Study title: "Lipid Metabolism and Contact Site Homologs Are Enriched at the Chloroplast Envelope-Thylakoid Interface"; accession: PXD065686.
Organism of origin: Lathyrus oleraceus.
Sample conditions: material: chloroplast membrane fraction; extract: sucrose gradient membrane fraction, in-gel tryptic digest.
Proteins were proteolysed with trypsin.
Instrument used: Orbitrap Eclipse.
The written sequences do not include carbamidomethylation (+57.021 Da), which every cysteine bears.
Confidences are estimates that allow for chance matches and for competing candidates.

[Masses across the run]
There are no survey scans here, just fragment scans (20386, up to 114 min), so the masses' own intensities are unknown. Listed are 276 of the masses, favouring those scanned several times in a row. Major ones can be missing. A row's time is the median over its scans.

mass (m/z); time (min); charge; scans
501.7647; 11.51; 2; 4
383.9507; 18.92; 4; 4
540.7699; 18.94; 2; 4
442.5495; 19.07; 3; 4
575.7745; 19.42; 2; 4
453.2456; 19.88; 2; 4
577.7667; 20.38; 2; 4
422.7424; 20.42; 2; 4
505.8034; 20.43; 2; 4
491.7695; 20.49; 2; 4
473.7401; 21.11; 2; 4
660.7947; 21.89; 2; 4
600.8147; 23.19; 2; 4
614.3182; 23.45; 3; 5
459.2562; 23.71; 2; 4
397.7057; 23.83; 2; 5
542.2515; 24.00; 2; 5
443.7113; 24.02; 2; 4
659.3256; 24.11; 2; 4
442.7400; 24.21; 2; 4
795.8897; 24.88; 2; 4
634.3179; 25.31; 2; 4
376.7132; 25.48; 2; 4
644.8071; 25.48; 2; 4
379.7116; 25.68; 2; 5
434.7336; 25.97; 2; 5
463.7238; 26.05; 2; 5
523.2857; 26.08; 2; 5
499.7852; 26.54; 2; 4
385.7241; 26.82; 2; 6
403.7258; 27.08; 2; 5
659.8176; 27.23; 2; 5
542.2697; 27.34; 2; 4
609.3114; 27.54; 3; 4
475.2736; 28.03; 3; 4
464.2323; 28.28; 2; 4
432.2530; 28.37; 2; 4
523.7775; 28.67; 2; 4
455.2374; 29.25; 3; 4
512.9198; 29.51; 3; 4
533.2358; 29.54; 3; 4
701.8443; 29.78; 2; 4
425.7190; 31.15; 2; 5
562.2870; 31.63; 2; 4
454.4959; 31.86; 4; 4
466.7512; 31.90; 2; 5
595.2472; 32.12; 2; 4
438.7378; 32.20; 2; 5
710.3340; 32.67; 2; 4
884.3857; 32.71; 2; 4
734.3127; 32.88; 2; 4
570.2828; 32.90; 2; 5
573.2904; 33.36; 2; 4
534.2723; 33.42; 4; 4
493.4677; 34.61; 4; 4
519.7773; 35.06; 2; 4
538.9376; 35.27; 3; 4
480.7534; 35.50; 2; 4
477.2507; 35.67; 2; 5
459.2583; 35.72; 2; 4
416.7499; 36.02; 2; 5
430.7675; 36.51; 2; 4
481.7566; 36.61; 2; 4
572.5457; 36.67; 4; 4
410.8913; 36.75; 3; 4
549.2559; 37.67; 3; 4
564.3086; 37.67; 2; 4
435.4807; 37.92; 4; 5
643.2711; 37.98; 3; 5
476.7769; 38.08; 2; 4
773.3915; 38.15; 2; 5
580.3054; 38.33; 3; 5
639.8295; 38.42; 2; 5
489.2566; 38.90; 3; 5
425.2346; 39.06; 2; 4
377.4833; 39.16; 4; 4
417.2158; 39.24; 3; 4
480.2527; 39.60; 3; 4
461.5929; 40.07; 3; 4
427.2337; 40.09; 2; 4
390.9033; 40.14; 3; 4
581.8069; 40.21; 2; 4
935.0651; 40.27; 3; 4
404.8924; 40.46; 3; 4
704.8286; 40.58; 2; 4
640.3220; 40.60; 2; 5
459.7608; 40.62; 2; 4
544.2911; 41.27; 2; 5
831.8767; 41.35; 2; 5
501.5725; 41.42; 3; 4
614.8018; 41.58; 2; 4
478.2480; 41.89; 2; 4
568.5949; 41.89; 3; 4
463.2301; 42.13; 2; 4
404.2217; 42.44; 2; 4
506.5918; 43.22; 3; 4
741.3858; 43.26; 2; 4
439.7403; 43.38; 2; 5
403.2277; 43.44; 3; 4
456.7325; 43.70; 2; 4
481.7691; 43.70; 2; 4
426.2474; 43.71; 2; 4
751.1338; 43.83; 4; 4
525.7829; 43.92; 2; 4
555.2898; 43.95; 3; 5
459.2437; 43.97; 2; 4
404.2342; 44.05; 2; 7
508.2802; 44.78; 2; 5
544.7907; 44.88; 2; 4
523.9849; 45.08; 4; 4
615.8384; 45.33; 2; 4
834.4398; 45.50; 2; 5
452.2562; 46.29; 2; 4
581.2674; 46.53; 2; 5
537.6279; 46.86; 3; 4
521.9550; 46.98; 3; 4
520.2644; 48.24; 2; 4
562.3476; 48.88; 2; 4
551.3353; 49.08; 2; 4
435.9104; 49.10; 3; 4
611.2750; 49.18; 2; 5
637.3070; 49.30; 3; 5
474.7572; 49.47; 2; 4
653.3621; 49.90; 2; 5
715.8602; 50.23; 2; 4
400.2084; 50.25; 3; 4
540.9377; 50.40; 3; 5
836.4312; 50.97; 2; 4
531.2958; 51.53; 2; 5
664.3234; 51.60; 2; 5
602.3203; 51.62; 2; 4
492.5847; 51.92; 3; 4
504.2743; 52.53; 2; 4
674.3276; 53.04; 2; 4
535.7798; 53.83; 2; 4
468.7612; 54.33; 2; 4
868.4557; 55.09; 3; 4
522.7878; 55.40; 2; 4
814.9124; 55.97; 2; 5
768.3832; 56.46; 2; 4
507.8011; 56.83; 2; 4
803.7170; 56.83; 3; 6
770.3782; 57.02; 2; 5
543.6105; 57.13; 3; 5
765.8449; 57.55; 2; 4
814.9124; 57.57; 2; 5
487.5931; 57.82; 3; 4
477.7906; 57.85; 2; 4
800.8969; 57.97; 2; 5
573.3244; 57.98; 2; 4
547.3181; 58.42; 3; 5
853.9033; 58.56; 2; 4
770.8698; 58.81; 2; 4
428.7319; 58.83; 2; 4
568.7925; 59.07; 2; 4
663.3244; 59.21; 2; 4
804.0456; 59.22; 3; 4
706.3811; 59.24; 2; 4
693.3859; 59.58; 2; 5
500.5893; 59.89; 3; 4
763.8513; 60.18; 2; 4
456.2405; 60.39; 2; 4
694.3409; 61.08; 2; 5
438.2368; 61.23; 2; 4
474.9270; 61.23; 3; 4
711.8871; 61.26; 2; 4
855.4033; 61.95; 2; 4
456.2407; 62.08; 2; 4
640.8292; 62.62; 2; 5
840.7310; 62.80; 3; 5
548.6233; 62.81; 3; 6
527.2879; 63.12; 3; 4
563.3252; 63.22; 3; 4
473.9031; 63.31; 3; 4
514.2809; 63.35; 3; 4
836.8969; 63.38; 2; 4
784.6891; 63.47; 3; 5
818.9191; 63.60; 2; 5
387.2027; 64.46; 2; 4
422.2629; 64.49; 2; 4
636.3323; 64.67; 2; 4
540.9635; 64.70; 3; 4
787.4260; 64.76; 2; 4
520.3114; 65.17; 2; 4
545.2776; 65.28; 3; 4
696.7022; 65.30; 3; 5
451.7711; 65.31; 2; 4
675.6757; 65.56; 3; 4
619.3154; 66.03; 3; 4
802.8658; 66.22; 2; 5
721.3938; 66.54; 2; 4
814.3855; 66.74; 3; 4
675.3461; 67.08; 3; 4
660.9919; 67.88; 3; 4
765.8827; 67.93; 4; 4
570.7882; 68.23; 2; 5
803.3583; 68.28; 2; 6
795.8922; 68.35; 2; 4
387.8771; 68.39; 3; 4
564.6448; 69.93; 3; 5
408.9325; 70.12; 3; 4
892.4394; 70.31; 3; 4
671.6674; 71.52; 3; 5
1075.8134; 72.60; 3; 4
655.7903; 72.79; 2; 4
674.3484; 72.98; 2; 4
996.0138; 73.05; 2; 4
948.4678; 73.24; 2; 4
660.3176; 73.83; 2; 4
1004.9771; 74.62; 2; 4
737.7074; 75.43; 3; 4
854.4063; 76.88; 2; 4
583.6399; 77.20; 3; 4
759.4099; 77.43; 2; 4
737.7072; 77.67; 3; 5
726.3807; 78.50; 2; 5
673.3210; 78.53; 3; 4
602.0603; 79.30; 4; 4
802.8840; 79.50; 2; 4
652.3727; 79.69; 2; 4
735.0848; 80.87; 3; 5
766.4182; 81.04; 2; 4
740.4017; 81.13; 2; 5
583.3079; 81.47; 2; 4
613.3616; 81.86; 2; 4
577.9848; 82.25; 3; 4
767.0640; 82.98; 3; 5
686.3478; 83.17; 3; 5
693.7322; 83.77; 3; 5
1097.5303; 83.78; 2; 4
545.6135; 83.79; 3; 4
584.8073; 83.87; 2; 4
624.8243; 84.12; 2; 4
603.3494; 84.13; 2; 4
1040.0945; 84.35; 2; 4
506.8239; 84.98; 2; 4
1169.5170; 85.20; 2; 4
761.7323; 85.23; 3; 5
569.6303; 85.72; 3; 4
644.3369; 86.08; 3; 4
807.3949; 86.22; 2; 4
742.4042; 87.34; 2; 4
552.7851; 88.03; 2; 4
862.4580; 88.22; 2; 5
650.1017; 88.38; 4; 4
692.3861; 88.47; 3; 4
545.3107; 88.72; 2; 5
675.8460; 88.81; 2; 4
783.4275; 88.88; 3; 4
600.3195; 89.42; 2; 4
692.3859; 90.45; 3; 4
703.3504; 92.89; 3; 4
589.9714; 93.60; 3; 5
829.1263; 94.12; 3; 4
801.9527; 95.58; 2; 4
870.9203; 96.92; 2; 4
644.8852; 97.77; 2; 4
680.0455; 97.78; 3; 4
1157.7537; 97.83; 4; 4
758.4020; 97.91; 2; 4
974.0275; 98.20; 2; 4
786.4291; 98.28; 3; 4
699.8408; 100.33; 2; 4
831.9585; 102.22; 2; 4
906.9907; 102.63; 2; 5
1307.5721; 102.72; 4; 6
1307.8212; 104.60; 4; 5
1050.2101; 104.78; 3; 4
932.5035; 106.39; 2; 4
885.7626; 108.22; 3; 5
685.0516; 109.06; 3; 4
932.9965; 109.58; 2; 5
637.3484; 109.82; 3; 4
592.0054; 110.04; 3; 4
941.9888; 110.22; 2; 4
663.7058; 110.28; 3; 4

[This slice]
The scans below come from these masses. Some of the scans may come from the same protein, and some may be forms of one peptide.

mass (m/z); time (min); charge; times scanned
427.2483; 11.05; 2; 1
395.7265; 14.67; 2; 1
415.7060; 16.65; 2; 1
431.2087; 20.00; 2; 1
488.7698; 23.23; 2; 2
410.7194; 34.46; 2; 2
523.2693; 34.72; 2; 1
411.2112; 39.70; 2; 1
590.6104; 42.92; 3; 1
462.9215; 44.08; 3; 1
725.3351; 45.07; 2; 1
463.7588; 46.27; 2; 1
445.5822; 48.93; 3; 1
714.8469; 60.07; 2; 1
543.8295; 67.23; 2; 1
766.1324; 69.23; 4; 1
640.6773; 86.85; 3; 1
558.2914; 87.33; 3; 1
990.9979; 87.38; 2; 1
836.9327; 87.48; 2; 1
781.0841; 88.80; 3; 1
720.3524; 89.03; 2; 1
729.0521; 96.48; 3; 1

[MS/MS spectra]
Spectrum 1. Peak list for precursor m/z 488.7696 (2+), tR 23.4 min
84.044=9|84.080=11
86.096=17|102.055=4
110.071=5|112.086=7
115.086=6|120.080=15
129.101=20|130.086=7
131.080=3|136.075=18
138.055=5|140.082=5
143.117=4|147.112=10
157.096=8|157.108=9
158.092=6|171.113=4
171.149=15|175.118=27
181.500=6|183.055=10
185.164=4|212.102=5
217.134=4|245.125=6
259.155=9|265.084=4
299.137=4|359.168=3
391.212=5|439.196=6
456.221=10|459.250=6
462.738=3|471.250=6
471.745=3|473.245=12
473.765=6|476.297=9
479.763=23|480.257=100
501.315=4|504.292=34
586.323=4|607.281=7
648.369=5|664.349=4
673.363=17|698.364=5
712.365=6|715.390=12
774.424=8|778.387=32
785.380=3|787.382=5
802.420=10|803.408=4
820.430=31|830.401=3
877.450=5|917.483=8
Peak labels:
- 175.118: y1
- 473.245: y4
- 673.363: y6
- 820.430: y7
- 391.212: b3
- 504.292: b4
- 715.390: b6
- 802.420: b7
- 157.108: y1-18
- 158.092: y1-17
- 245.125: y2-17
- 359.168: y3-17
- 456.221: y4-17
- 803.408: y7-17
- 698.364: b6-17
- 476.297: a4
- 774.424: a7
- 479.763: prec-18^2
- 480.257: prec-17^2
- 212.102: PN internal
- 299.137: PNS internal
- 86.096: immonium L/I
- 112.086: immonium R-17
- 120.080: immonium F
Proposed peptide: RFSLPNSR (confidence 0.99)
Protein: ATP-dependent Clp protease proteolytic subunit (KIW84_064407, A0A9D5AB12)

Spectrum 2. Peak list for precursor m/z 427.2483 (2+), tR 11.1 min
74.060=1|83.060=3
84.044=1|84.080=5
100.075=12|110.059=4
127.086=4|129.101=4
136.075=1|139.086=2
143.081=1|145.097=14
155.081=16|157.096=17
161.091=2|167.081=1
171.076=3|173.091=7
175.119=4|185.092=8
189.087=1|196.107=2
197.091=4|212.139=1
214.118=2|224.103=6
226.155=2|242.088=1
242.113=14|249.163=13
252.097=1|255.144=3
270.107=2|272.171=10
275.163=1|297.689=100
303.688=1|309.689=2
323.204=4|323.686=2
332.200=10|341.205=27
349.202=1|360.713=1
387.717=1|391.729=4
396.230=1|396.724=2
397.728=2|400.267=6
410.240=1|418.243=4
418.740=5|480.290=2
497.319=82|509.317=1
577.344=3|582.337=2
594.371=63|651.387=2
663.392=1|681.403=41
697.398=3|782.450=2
Peak labels:
- 175.119: y1
- 400.267: y3
- 497.319: y4
- 249.163: y4^2
- 594.371: y5
- 297.689: y5^2
- 189.087: b2
- 480.290: y4-17
- 577.344: y5-17
- 171.076: b2-18
- 242.113: b3-18
- 161.091: a2
- 418.243: prec-18^2
- 145.097: TA-28 internal
- 155.081: TA-18 internal
- 173.091: TA internal
- 226.155: PK internal
- 74.060: immonium T
- 84.080: immonium K-17
Proposed peptide: STAPPPKR (confidence 0.95)
Protein: Folate transporter 1 (KIW84_042925, A0A9D4XCF6)

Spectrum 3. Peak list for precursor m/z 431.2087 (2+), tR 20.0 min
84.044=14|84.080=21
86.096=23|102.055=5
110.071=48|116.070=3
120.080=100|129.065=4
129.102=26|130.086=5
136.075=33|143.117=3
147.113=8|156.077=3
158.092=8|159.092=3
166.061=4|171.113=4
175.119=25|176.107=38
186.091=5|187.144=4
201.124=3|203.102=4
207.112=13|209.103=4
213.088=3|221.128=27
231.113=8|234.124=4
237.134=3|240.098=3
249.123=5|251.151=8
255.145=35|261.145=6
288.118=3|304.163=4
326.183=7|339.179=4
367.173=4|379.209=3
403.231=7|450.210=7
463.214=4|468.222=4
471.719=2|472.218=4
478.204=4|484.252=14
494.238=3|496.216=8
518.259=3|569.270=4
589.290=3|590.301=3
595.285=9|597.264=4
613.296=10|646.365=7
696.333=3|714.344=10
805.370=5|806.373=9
Peak labels:
- 255.145: y2
- 326.183: y3
- 484.252: y5
- 613.296: y6
- 714.344: y7
- 249.123: b2
- 237.134: y2-18
- 595.285: y6-18
- 696.333: y7-18
- 231.113: b2-18
- 221.128: a2
- 209.103: AH internal
- 288.118: TEG internal
- 367.173: GTAH internal
- 84.044: immonium E-18
- 102.055: immonium E
- 110.071: immonium H
- 120.080: immonium F
Proposed peptide: FTEGTAHV (confidence 0.99)
Protein: Pyruvate dehydrogenase E1 component subunit alpha (KIW84_030066, A0A9D4XM73) (or a close relative)
Probably mixed in: AYLHSEADVER (3+, m/z 430.54): y1 175.119, y2 304.163, y3 403.231, y4 518.259, y5 589.290, y7 805.370

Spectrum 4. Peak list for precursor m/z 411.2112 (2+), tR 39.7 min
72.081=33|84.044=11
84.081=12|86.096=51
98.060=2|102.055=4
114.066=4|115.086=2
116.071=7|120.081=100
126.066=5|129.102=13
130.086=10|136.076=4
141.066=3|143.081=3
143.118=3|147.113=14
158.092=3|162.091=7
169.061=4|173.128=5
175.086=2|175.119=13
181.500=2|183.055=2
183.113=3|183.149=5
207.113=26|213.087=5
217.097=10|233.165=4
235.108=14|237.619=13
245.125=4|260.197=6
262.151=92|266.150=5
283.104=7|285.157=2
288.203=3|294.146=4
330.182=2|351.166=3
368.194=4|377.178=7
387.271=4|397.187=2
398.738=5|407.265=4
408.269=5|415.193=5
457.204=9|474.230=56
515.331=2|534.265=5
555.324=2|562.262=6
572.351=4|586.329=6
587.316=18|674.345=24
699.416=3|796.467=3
Peak labels:
- 175.119: y1
- 262.151: y2
- 377.178: y3
- 474.230: y4
- 237.619: y4^2
- 587.316: y5
- 674.345: y6
- 235.108: b2
- 158.092: y1-17
- 245.125: y2-17
- 457.204: y4-17
- 285.157: y5-18^2
- 217.097: b2-18
- 330.182: b3-18
- 207.113: a2
- 213.087: PN[Deamidated] internal
- 86.096: immonium L/I
- 120.081: immonium F
Proposed peptide: FSLPN[Deamidated]SR (confidence 0.99)
Protein: ATP-dependent Clp protease proteolytic subunit (KIW84_064407, A0A9D5AB12)

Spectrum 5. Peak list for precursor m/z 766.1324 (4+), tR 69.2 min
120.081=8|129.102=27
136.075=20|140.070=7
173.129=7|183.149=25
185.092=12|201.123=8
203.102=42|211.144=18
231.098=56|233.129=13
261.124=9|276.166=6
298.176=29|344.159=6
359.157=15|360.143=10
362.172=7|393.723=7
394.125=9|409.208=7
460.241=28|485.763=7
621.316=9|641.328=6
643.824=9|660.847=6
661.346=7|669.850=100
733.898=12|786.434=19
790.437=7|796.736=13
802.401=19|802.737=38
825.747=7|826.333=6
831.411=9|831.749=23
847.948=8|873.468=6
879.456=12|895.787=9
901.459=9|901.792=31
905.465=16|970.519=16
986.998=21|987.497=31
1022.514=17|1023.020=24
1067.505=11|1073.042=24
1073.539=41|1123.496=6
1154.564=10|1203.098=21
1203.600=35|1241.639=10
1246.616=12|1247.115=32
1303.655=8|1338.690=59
Peak labels: nothing assigned
Proposed peptide: not identified
Part of the spectrum fits: TEQPLSPYTAYDDLKPPSSPSPTKPSEK (4+, m/z 765.88): b2 231.098, b3 359.157, y4 460.241, y7 786.434, y8 873.468, y9 970.519, y12 1241.639, y13 1338.690

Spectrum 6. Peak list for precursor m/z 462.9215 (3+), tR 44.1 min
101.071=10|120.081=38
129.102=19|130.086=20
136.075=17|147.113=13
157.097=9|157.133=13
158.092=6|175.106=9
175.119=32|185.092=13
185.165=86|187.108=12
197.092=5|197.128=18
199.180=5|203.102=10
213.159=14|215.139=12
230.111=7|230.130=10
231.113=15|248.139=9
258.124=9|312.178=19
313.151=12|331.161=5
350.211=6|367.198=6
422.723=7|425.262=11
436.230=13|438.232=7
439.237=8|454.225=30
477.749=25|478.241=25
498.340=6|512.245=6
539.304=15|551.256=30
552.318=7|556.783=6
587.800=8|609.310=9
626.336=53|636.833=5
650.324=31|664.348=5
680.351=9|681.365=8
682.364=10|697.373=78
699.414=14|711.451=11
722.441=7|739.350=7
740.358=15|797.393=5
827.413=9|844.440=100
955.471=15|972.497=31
Peak labels:
- 175.119: y1
- 312.178: y2
- 425.262: y3
- 539.304: y4
- 626.336: y5
- 697.373: y6
- 844.440: y7
- 422.723: y7^2
- 972.497: y8
- 587.800: y10^2
- 213.159: b2
- 158.092: y1-17
- 609.310: y5-17
- 680.351: y6-17
- 827.413: y7-17
- 955.471: y8-17
- 477.749: y8-18^2
- 478.241: y8-17^2
- 185.165: a2
- 175.106: TT-28 internal
- 185.092: TT-18 internal
- 197.128: IT-18 internal
- 203.102: TT internal
- 215.139: IT internal
- 230.111: TQ internal
- 313.151: TTQ-18 internal
- 331.161: TTQ internal
- 101.071: immonium Q
- 120.081: immonium F
Proposed peptide: VITTQFASNLHR (confidence 0.99)
Protein: Myb-like domain-containing protein (KIW84_054049, A0A9D5AGZ2)
Probably mixed in: QFVDNFR (2+, m/z 463.23): y3 436.230, y4 551.256, y5 650.324, y6 797.393

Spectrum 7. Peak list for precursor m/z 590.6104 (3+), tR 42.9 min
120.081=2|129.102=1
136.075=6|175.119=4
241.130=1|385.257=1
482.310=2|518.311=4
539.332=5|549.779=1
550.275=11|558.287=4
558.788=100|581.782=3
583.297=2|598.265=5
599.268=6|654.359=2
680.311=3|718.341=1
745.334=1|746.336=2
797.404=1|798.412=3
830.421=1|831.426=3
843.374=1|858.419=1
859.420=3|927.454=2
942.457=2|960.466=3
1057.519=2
Peak labels:
- 175.119: y1
- 385.257: y3
- 482.310: y4
- 539.332: y5
- 654.359: y6
- 798.412: y8
- 927.454: y9
- 680.311: b5
- 843.374: b6
- 120.081: immonium F
- 136.075: immonium Y
Proposed peptide: KM[Oxidation]EQFYEGSDGPPLR (confidence 0.99)
Protein: Myb-like domain-containing protein (KIW84_054049, A0A9D5AGZ2)

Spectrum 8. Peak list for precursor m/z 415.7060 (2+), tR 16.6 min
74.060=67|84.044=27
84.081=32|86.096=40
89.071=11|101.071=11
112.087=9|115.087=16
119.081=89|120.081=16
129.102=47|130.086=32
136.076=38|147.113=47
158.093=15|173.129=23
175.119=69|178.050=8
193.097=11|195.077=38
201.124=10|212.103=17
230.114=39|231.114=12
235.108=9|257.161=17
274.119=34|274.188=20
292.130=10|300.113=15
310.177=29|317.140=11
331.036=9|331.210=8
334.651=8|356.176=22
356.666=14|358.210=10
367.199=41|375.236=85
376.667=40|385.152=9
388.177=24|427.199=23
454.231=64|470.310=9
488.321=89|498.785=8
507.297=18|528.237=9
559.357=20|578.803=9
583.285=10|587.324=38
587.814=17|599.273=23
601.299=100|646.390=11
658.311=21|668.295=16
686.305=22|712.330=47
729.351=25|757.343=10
Peak labels:
- 147.113: y1
- 310.177: y2
- 367.199: y3
- 454.231: y4
- 601.299: y5
- 230.114: b2
- 129.102: y1-18
- 130.086: y1-17
- 583.285: y5-18
- 712.330: y6-17
- 356.176: y6-18^2
- 356.666: y6-17^2
- 212.103: b2-18
- 74.060: a1
- 274.119: FSG-18 internal
- 292.130: FSG internal
- 84.044: immonium Q-17
- 84.081: immonium K-17
- 101.071: immonium Q
- 120.081: immonium F
- 136.076: immonium Y
Proposed peptide: TQFSGYK (confidence 0.99)
Protein: Uncharacterized protein (KIW84_074711, A0A9D4VRY9)
Probably mixed in: ACRPNSALTVR (3+, m/z 415.56): y1 175.119, y2 274.188, y3 375.236, b3 388.177, y4 488.321, y5 559.357, b5 599.273, y6 646.390, b6 686.305, b7 757.343

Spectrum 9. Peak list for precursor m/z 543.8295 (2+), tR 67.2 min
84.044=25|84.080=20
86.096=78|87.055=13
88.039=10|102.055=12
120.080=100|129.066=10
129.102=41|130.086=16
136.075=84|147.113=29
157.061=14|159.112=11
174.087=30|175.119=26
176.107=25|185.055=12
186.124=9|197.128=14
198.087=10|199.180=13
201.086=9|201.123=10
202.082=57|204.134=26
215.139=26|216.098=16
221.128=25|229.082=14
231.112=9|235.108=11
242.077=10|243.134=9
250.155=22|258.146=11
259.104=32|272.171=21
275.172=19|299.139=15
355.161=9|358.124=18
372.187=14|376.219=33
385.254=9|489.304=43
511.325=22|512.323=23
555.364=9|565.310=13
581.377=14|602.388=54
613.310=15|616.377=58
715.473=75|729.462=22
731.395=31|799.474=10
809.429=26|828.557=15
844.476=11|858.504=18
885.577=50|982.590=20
Peak labels:
- 147.113: y1
- 204.134: y2
- 275.172: y3
- 376.219: y4
- 489.304: y5
- 602.388: y6
- 715.473: y7
- 828.557: y8
- 885.577: y9
- 202.082: b2
- 259.104: b3
- 372.187: b4
- 129.102: y1-18
- 130.086: y1-17
- 186.124: y2-18
- 258.146: y3-17
- 185.055: b2-17
- 242.077: b3-17
- 355.161: b4-17
- 87.055: a1
- 174.087: a2
- 129.066: AG internal
- 197.128: LT-18 internal
- 215.139: LT internal
- 84.080: immonium K-17
- 86.096: immonium L/I
Proposed peptide: NSGLLILTAGK (confidence 0.99)
Protein: acetylornithine transaminase (KIW84_034826, A0A9D5B529)

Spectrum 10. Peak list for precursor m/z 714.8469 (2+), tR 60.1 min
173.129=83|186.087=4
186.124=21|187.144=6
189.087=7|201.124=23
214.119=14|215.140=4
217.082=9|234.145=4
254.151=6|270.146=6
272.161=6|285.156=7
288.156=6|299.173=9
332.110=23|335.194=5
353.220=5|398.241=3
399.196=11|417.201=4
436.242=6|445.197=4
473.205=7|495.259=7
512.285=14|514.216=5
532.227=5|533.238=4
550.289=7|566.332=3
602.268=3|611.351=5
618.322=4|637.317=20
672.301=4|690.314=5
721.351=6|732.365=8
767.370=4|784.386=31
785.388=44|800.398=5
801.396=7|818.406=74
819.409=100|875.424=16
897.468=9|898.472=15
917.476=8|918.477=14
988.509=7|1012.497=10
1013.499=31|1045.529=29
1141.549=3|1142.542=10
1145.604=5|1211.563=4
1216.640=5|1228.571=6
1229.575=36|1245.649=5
Peak labels:
- 234.145: y2
- 335.194: y3
- 436.242: y4
- 550.289: y5
- 637.317: y6
- 784.386: y7
- 897.468: y8
- 1012.497: y9
- 1141.549: y10
- 1228.571: y11
- 201.124: b2
- 288.156: b3
- 417.201: b4
- 532.227: b5
- 270.146: b3-18
- 514.216: b5-18
- 173.129: a2
- 332.110: SED internal
- 445.197: LSED internal
Proposed peptide: SLSEDIFSNTTSK (confidence 0.99)
Protein: Uncharacterized protein (KIW84_015369, A0A9D5BQC6)
Probably mixed in: NVANLVPPYDQAK (2+, m/z 714.88): b2 214.119, b3 285.156, b5 512.285, b6 611.351, y6 721.351, y7 818.406, y8 917.476

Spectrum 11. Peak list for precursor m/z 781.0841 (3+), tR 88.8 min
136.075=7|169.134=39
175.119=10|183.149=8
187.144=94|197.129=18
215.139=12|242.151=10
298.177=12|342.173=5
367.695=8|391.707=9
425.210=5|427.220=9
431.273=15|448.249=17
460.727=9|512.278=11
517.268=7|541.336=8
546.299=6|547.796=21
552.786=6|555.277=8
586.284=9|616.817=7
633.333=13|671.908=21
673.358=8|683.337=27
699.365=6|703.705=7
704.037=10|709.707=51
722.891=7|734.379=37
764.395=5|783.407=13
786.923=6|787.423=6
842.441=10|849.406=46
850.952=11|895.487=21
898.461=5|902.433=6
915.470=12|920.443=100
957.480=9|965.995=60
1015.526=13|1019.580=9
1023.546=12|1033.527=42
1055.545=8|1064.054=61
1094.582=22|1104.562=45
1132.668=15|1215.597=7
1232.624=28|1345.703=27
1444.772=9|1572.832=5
Peak labels:
- 175.119: y1
- 431.273: y3
- 546.299: y4
- 633.333: y5
- 734.379: y6
- 367.695: y6^2
- 849.406: y7
- 425.210: y7^2
- 920.443: y8
- 460.727: y8^2
- 1033.527: y9
- 517.268: y9^2
- 1104.562: y10
- 552.786: y10^2
- 1232.624: y11
- 616.817: y11^2
- 1345.703: y12
- 673.358: y12^2
- 1444.772: y13
- 722.891: y13^2
- 1572.832: y14
- 786.923: y14^2
- 850.952: y15^2
- 915.470: y16^2
- 965.995: y17^2
- 1015.526: y18^2
- 1064.054: y19^2
- 709.707: y19^3
- 215.139: b2
- 902.433: y8-18
- 1215.597: y11-17
- 842.441: y15-17^2
- 957.480: y17-17^2
- 1055.545: y19-17^2
- 197.129: b2-18
- 187.144: a2
- 242.151: LQ internal
- 298.177: PVT internal
- 427.220: PVTE internal
- 555.277: PVTEQ internal
- 683.337: PVTEQQ internal
- 787.423: y14^2+i
Proposed peptide: TIPVTEQQVLQAIADTSDQKR (confidence 0.99)
Protein: Uncharacterized protein (KIW84_015369, A0A9D5BQC6)

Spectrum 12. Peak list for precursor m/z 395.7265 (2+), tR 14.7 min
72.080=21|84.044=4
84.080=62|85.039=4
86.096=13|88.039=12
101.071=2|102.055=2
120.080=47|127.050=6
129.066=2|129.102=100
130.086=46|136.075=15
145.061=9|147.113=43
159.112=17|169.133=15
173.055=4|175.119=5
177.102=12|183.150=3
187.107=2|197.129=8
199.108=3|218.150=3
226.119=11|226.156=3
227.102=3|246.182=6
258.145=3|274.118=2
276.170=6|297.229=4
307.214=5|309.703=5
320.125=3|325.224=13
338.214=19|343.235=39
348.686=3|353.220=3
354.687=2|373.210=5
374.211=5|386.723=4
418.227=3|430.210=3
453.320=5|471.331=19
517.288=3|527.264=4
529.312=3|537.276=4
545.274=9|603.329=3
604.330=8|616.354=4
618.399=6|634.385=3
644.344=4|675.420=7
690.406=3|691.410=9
Peak labels:
- 147.113: y1
- 246.182: y2
- 343.235: y3
- 471.331: y4
- 618.399: y5
- 309.703: y5^2
- 675.420: y6
- 338.214: y6^2
- 173.055: b2
- 320.125: b3
- 545.274: b5
- 644.344: b6
- 129.102: y1-18
- 130.086: y1-17
- 325.224: y3-18
- 453.320: y4-18
- 430.210: b4-18
- 527.264: b5-18
- 88.039: a1
- 145.061: a2
- 386.723: prec-18^2
- 169.133: PV-28 internal
- 197.129: PV internal
- 226.156: KP internal
- 276.170: FK internal
- 72.080: immonium V
- 84.080: immonium K-17
- 120.080: immonium F
Proposed peptide: DGFKPVK (confidence 0.99)
Protein: Uncharacterized protein (KIW84_015369, A0A9D5BQC6)

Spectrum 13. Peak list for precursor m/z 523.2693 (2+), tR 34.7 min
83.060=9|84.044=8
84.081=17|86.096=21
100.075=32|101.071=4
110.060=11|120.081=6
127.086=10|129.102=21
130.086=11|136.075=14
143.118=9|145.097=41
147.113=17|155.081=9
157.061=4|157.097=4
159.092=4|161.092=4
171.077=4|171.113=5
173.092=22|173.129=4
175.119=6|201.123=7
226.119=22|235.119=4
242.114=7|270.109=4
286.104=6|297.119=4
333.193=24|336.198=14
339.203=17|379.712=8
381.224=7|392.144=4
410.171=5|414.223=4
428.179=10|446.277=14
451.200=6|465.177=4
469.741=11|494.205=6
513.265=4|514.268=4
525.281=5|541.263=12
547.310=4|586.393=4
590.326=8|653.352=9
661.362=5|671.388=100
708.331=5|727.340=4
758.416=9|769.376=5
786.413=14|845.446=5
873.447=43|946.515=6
Peak labels:
- 147.113: y1
- 333.193: y2
- 446.277: y3
- 671.388: y5
- 336.198: y5^2
- 786.413: y6
- 873.447: y7
- 173.092: b2
- 129.102: y1-18
- 130.086: y1-17
- 155.081: b2-18
- 242.114: b3-18
- 145.097: a2
- 514.268: prec-18^2
- 226.119: PQ internal
- 339.203: PQI internal
- 428.179: SDPQ internal
- 525.281: PQIW internal
- 84.044: immonium Q-17
- 84.081: immonium K-17
- 86.096: immonium L/I
- 101.071: immonium Q
- 159.092: immonium W
Proposed peptide: ATSDPQIWK (confidence 0.99)
Protein: Pyruvate dehydrogenase E1 component subunit alpha (KIW84_030066, A0A9D4XM73)

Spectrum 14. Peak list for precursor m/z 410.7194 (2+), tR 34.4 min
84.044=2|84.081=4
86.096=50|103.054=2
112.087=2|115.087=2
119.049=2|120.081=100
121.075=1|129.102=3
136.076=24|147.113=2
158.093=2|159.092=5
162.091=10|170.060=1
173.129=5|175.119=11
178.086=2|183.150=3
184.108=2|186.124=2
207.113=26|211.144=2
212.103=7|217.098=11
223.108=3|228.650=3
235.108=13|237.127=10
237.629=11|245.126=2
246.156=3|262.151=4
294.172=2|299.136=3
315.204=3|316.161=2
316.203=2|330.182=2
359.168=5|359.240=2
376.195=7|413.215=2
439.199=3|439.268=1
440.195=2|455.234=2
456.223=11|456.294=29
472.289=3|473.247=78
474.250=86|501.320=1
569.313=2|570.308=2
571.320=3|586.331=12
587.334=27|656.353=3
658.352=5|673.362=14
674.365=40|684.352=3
Against scan 4, this peptide measures about 0.98 Da lighter. The peaks in common include scan 4's b2, y1 and y2. Shifted by that mass, divided by the ion's charge: scan 4's y3 to 376.195, y4 to 473.247, y4^2 to 237.127, y5 to 586.331, y6 to 673.362.
Peak labels:
- 175.119: y1
- 262.151: y2
- 376.195: y3
- 473.247: y4
- 237.127: y4^2
- 586.331: y5
- 673.362: y6
- 235.108: b2
- 158.093: y1-17
- 245.126: y2-17
- 359.168: y3-17
- 455.234: y4-18
- 456.223: y4-17
- 217.098: b2-18
- 330.182: b3-18
- 207.113: a2
- 183.150: LP-28 internal
- 184.108: PN-28 internal
- 211.144: LP internal
- 212.103: PN internal
- 299.136: PNS internal
- 86.096: immonium L/I
- 112.087: immonium R-17
- 120.081: immonium F
Proposed peptide: FSLPNSR (confidence 0.99)
Protein: ATP-dependent Clp protease proteolytic subunit (KIW84_064407, A0A9D5AB12)

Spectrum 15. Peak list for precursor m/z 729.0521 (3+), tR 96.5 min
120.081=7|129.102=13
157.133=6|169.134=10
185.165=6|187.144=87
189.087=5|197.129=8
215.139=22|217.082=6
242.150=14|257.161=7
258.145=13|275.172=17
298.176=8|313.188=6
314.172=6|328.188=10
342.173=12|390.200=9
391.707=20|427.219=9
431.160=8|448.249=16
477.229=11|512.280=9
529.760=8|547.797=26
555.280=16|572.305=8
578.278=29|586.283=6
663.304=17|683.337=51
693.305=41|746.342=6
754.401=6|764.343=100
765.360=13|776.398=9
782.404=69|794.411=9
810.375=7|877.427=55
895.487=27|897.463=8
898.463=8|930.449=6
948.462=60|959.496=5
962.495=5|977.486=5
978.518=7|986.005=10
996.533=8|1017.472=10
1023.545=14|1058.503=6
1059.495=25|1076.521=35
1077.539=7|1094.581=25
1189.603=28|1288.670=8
Compared with scan 11, the neutral mass is about 156.10 Da lighter. The peaks in common include that scan's b2. Shifted by that mass: that scan's y3 to 275.172 (y2 here), y4 to 390.200 (y3 here), y5 to 477.229 (y4 here), y6 to 578.278 (y5 here), y7 to 693.305 (y6 here).
Peak labels:
- 275.172: y2
- 390.200: y3
- 477.229: y4
- 578.278: y5
- 693.305: y6
- 764.343: y7
- 877.427: y8
- 948.462: y9
- 1076.521: y10
- 1189.603: y11
- 1288.670: y12
- 986.005: y18^2
- 215.139: b2
- 897.463: b8
- 996.533: b9
- 129.102: y1-18
- 257.161: y2-18
- 258.145: y2-17
- 930.449: y9-18
- 1058.503: y10-18
- 1059.495: y10-17
- 529.760: y10-18^2
- 977.486: y18-17^2
- 197.129: b2-18
- 978.518: b9-18
- 187.144: a2
- 189.087: TS internal
- 217.082: DT internal
- 242.150: LQ internal
- 298.176: PVT internal
- 313.188: LQA internal
- 427.219: PVTE internal
- 555.280: PVTEQ internal
- 683.337: PVTEQQ internal
- 898.463: b8+i
Proposed peptide: TIPVTEQQVLQAIADTSDQK (confidence 0.99)
Protein: Uncharacterized protein (KIW84_015369, A0A9D5BQC6)

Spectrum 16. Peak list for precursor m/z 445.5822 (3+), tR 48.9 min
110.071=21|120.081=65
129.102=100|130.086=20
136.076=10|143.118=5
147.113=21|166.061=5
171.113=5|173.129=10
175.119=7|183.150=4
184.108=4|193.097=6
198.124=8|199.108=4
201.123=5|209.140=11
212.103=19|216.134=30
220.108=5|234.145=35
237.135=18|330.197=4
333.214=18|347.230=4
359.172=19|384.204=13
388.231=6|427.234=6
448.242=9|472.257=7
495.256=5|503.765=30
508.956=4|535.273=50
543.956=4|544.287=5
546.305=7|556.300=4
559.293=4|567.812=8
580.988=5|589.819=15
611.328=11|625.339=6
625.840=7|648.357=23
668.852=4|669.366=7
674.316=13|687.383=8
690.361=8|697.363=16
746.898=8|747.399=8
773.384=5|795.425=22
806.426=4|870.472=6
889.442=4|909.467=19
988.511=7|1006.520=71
Peak labels:
- 147.113: y1
- 234.145: y2
- 333.214: y3
- 448.242: y4
- 535.273: y5
- 648.357: y6
- 795.425: y7
- 909.467: y8
- 1006.520: y9
- 503.765: y9^2
- 567.812: y10^2
- 611.328: y11^2
- 201.123: b2
- 687.383: b6
- 129.102: y1-18
- 130.086: y1-17
- 216.134: y2-18
- 988.511: y9-18
- 495.256: y9-17^2
- 559.293: y10-17^2
- 669.366: b6-18
- 870.472: b8-17
- 173.129: a2
- 184.108: PN-28 internal
- 212.103: PN internal
- 359.172: PNF internal
- 427.234: SKPN internal
- 472.257: PNFL internal
- 674.316: PNFLSD internal
- 120.081: immonium F
Proposed peptide: ISKPNFLSDVSK (confidence 0.99)
Protein: acetylornithine transaminase (KIW84_034826, A0A9D5B529)

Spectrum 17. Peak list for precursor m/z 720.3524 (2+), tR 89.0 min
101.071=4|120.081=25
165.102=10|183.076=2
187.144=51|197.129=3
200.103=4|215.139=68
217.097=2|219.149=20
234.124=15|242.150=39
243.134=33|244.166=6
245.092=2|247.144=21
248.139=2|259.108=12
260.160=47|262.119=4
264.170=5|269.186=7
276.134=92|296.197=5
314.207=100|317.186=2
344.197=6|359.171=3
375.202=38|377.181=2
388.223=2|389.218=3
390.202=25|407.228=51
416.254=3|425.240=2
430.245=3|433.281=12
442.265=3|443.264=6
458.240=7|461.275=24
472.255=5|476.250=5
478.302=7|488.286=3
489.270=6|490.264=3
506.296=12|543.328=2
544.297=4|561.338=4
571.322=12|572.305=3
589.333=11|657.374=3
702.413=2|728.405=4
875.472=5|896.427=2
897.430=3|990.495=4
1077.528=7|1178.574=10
Peak labels:
- 244.166: y2
- 430.245: y3
- 544.297: y4
- 657.374: y5
- 728.405: y6
- 875.472: y7
- 990.495: y8
- 1077.528: y9
- 1178.574: y10
- 262.119: b2
- 896.427: b8
- 245.092: b2-17
- 234.124: a2
- 120.081: immonium F
Proposed peptide: NFTSDFALNWPK (confidence 0.90)
Protein: Uncharacterized protein (KIW84_074711, A0A9D4VRY9)

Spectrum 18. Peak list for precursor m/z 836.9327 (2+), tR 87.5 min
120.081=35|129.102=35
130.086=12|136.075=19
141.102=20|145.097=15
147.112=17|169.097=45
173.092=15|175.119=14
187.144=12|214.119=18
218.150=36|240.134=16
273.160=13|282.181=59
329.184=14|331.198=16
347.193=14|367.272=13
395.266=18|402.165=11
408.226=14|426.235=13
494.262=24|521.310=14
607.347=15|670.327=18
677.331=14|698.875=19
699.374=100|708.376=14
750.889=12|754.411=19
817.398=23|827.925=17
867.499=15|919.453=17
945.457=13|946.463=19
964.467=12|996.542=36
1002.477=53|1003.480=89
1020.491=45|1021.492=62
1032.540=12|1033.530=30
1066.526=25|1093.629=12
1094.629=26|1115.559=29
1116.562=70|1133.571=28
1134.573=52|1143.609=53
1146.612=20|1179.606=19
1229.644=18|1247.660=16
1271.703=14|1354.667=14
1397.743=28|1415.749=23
Peak labels:
- 147.112: y1
- 218.150: y2
- 347.193: y3
- 494.262: y4
- 607.347: y5
- 754.411: y6
- 867.499: y7
- 996.542: y8
- 1143.609: y9
- 1271.703: y10
- 750.889: y12^2
- 173.092: b2
- 402.165: b4
- 677.331: b6
- 919.453: b8
- 1066.526: b9
- 1179.606: b10
- 129.102: y1-18
- 130.086: y1-17
- 329.184: y3-18
- 145.097: a2
- 827.925: prec-18^2
- 408.226: FLF internal
- 521.310: LFLF internal
- 120.081: immonium F
Proposed peptide: TANDKFELFLFEAK (confidence 0.99)
Protein: Uncharacterized protein (KIW84_074711, A0A9D4VRY9)

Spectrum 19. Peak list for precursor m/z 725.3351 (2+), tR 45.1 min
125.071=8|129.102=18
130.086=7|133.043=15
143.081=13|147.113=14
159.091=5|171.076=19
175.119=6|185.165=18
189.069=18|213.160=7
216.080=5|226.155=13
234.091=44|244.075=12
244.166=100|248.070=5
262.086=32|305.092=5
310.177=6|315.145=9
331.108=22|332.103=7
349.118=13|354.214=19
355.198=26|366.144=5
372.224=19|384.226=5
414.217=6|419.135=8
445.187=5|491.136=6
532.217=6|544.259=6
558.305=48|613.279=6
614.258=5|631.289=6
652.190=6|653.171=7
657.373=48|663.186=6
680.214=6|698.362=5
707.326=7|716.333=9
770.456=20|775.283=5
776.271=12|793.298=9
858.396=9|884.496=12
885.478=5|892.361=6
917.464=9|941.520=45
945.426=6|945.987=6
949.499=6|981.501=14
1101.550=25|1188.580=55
Peak labels:
- 147.113: y1
- 244.166: y2
- 372.224: y3
- 558.305: y4
- 657.373: y5
- 770.456: y6
- 884.496: y7
- 941.520: y8
- 1101.550: y9
- 1188.580: y10
- 262.086: b2
- 349.118: b3
- 680.214: b6
- 793.298: b7
- 892.361: b8
- 129.102: y1-18
- 130.086: y1-17
- 226.155: y2-18
- 354.214: y3-18
- 355.198: y3-17
- 244.075: b2-18
- 331.108: b3-18
- 491.136: b4-18
- 663.186: b6-17
- 775.283: b7-18
- 776.271: b7-17
- 133.043: a1
- 234.091: a2
- 716.333: prec-18^2
- 185.165: IV-28 internal
- 213.160: IV internal
- 248.070: SC internal
- 305.092: SCG internal
- 315.145: WQ internal
- 332.103: CGN internal
- 384.226: GNIV internal
- 414.217: VWQ internal
- 419.135: SCGN internal
- 445.187: CGNI internal
- 159.091: immonium W
Proposed peptide: CTSCGNIVWQPK (confidence 0.99)
Protein: Uncharacterized protein (KIW84_074711, A0A9D4VRY9)

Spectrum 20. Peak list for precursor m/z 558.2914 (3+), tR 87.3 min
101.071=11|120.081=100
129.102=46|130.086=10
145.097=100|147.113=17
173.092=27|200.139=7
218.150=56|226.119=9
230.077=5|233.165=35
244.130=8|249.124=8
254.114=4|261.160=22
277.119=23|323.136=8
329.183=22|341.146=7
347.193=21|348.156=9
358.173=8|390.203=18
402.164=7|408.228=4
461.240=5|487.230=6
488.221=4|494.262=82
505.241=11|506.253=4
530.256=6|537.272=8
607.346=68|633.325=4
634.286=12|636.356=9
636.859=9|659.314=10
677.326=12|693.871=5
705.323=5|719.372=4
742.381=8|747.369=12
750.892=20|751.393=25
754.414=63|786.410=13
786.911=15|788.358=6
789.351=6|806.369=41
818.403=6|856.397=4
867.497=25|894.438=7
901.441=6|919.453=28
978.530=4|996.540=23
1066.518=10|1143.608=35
Same neutral mass as scan 18, in a different charge state and at about the same time. Recurring here: that scan's y3, y4, y5, y6, y7, y8, y9 and y12^2.
Peak labels:
- 147.113: y1
- 218.150: y2
- 347.193: y3
- 494.262: y4
- 607.346: y5
- 754.414: y6
- 867.497: y7
- 996.540: y8
- 1143.608: y9
- 636.356: y10^2
- 693.871: y11^2
- 750.892: y12^2
- 786.410: y13^2
- 173.092: b2
- 402.164: b4
- 530.256: b5
- 677.326: b6
- 806.369: b7
- 919.453: b8
- 1066.518: b9
- 129.102: y1-18
- 130.086: y1-17
- 200.139: y2-18
- 329.183: y3-18
- 978.530: y8-18
- 742.381: y12-17^2
- 659.314: b6-18
- 788.358: b7-18
- 901.441: b8-18
- 145.097: a2
- 230.077: ND internal
- 233.165: LF-28 internal
- 244.130: DK internal
- 249.124: FE-28 internal
- 261.160: LF internal
- 277.119: FE internal
- 348.156: FEA internal
- 358.173: NDK internal
- 390.203: FEL internal
- 408.228: FLF internal
- 461.240: LFEA internal
- 505.241: NDKF internal
- 537.272: FELF internal
- 120.081: immonium F
- 636.859: y10^2+i
- 751.393: y12^2+i
- 786.911: y13^2+i
Proposed peptide: TANDKFELFLFEAK (confidence 0.99)
Protein: Uncharacterized protein (KIW84_074711, A0A9D4VRY9)

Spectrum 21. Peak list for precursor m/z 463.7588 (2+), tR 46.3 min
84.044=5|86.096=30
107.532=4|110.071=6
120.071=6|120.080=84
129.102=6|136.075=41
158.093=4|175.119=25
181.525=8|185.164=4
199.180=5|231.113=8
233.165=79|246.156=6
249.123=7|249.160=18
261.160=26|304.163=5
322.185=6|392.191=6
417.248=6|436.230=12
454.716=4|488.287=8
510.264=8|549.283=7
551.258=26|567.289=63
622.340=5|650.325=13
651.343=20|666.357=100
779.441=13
Peak labels:
- 175.119: y1
- 246.156: y2
- 510.264: y4
- 567.289: y5
- 666.357: y6
- 779.441: y7
- 261.160: b2
- 417.248: b4
- 158.093: y1-17
- 392.191: y3-17
- 549.283: y5-18
- 233.165: a2
- 86.096: immonium L/I
- 120.080: immonium F
- 136.075: immonium Y
Proposed peptide: FLVGTYAR (confidence 0.99)
Protein: acetylornithine transaminase (KIW84_034826, A0A9D5B529)

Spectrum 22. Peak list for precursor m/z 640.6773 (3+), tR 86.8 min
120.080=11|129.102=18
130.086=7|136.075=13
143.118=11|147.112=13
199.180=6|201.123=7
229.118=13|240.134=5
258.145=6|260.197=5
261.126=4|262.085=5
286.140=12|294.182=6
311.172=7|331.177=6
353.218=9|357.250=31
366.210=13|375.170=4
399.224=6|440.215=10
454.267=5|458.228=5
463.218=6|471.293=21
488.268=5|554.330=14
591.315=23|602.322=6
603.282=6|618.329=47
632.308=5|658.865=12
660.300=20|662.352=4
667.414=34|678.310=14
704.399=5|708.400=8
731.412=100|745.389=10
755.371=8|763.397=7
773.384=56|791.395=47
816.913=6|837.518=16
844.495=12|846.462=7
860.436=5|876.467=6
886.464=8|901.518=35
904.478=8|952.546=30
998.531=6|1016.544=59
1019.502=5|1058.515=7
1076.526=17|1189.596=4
Peak labels:
- 147.112: y1
- 260.197: y2
- 357.250: y3
- 471.293: y4
- 618.329: y5
- 731.412: y6
- 366.210: y6^2
- 844.495: y7
- 901.518: y8
- 1016.544: y9
- 458.228: b4
- 678.310: b6
- 791.395: b7
- 904.478: b8
- 1019.502: b9
- 1076.526: b10
- 129.102: y1-18
- 130.086: y1-17
- 454.267: y4-17
- 554.330: y5-64
- 667.414: y6-64
- 837.518: y8-64
- 952.546: y9-64
- 998.531: y9-18
- 311.172: b3-18
- 440.215: b4-18
- 603.282: b5-18
- 660.300: b6-18
- 773.384: b7-18
- 886.464: b8-18
- 1058.515: b10-18
- 763.397: a7
- 201.123: ID-28 internal
- 229.118: ID internal
- 240.134: KE-18 internal
- 258.145: KE internal
- 261.126: IM[Oxidation] internal
- 262.085: M[Oxidation]N internal
- 286.140: IDG internal
- 375.170: IM[Oxidation]N internal
- 399.224: GLID internal
- 463.218: EYGL internal
- 136.075: immonium Y
Proposed peptide: EAKEYGLIDGIIM[Oxidation]NPLK (confidence 0.98)
Protein: ATP-dependent Clp protease proteolytic subunit (KIW84_064407, A0A9D5AB12)

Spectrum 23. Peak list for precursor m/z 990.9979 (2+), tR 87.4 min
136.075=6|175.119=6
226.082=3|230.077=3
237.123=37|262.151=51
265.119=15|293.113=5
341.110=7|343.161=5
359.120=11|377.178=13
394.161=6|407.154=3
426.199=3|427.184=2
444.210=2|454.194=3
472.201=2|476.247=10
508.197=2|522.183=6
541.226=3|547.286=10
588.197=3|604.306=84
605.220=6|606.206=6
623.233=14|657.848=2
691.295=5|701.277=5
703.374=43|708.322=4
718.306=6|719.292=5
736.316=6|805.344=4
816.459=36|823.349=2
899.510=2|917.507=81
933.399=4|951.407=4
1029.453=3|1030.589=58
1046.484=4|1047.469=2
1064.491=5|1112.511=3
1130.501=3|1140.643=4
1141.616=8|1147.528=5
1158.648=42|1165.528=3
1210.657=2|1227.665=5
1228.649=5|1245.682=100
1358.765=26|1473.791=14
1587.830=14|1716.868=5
Peak labels:
- 175.119: y1
- 262.151: y2
- 377.178: y3
- 476.247: y4
- 547.286: y5
- 604.306: y6
- 703.374: y7
- 816.459: y8
- 917.507: y9
- 1030.589: y10
- 1158.648: y11
- 1245.682: y12
- 1358.765: y13
- 1473.791: y14
- 1587.830: y15
- 1716.868: y16
- 265.119: b2
- 394.161: b3
- 623.233: b5
- 736.316: b6
- 823.349: b7
- 951.407: b8
- 1064.491: b9
- 1165.528: b10
- 1140.643: y11-18
- 1141.616: y11-17
- 1227.665: y12-18
- 1228.649: y12-17
- 605.220: b5-18
- 606.206: b5-17
- 718.306: b6-18
- 719.292: b6-17
- 805.344: b7-18
- 933.399: b8-18
- 1046.484: b9-18
- 1047.469: b9-17
- 1147.528: b10-18
- 237.123: a2
- 708.322: a6
- 230.077: ND internal
- 293.113: YE internal
- 341.110: END-18 internal
- 343.161: NDL internal
- 359.120: END internal
- 407.154: YEN internal
- 444.210: DLSQ internal
- 472.201: ENDL internal
- 522.183: YEND internal
- 136.075: immonium Y
Proposed peptide: TYENDLSQLTLVGAVDSR (confidence 0.99)
Protein: Uncharacterized protein (KIW84_015369, A0A9D5BQC6)

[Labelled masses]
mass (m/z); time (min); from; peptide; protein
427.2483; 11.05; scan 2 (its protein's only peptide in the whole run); STAPPPKR; Folate transporter 1 (A0A9D4XCF6) (rests on one peptide)
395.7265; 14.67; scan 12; DGFKPVK; Uncharacterized protein (A0A9D5BQC6)
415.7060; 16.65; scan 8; TQFSGYK; Uncharacterized protein (A0A9D4VRY9)
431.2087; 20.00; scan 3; FTEGTAHV; Pyruvate dehydrogenase E1 component subunit alpha (A0A9D4XM73) (or a close relative)
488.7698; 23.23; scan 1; RFSLPNSR; ATP-dependent Clp protease proteolytic subunit (A0A9D5AB12)
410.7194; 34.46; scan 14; FSLPNSR; ATP-dependent Clp protease proteolytic subunit (A0A9D5AB12)
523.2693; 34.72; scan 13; ATSDPQIWK; Pyruvate dehydrogenase E1 component subunit alpha (A0A9D4XM73)
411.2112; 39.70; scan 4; FSLPN[Deamidated]SR; ATP-dependent Clp protease proteolytic subunit (A0A9D5AB12)
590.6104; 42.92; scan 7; KM[Oxidation]EQFYEGSDGPPLR; Myb-like domain-containing protein (A0A9D5AGZ2)
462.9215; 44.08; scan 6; VITTQFASNLHR; Myb-like domain-containing protein (A0A9D5AGZ2)
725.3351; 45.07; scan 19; CTSCGNIVWQPK; Uncharacterized protein (A0A9D4VRY9)
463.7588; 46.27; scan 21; FLVGTYAR; acetylornithine transaminase (A0A9D5B529)
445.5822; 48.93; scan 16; ISKPNFLSDVSK; acetylornithine transaminase (A0A9D5B529)
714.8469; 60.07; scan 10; SLSEDIFSNTTSK; Uncharacterized protein (A0A9D5BQC6)
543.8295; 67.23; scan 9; NSGLLILTAGK; acetylornithine transaminase (A0A9D5B529)
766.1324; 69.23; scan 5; not assigned; -
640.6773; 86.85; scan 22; EAKEYGLIDGIIM[Oxidation]NPLK; ATP-dependent Clp protease proteolytic subunit (A0A9D5AB12)
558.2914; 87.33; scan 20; TANDKFELFLFEAK; Uncharacterized protein (A0A9D4VRY9)
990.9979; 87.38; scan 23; TYENDLSQLTLVGAVDSR; Uncharacterized protein (A0A9D5BQC6)
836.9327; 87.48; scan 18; TANDKFELFLFEAK; Uncharacterized protein (A0A9D4VRY9)
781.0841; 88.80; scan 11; TIPVTEQQVLQAIADTSDQKR; Uncharacterized protein (A0A9D5BQC6)
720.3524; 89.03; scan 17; NFTSDFALNWPK; Uncharacterized protein (A0A9D4VRY9)
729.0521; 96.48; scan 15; TIPVTEQQVLQAIADTSDQK; Uncharacterized protein (A0A9D5BQC6)

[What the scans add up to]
- Scans 1, 4, 14 and 22: 3 peptides of ATP-dependent Clp protease proteolytic subunit (KIW84_064407, A0A9D5AB12). These scans cover residues 225-232 and 292-308 of its 325 residues.
- Scans 3 and 13: 2 peptides of Pyruvate dehydrogenase E1 component subunit alpha (KIW84_030066, A0A9D4XM73). These scans cover residues 261-269 and 415-422 of its 422 residues. 1 of the peptides could also come from a close relative.
- Scans 6 and 7: 2 peptides of Myb-like domain-containing protein (KIW84_054049, A0A9D5AGZ2). These scans cover residues 66-80 and 299-310 of its 867 residues.
- Scans 8, 17, 18, 19 and 20: 4 peptides of Uncharacterized protein (KIW84_074711, A0A9D4VRY9). These scans cover residues 90-103, 145-156, 224-230 and 236-247 of its 277 residues.
- Scans 9, 16 and 21: 3 peptides of acetylornithine transaminase (KIW84_034826, A0A9D5B529). These scans cover residues 75-82, 365-376 and 422-432 of its 469 residues.
- Scans 10, 11, 12, 15 and 23: 5 peptides of Uncharacterized protein (KIW84_015369, A0A9D5BQC6). These scans cover residues 50-70, 76-93, 155-167 and 295-301 of its 614 residues.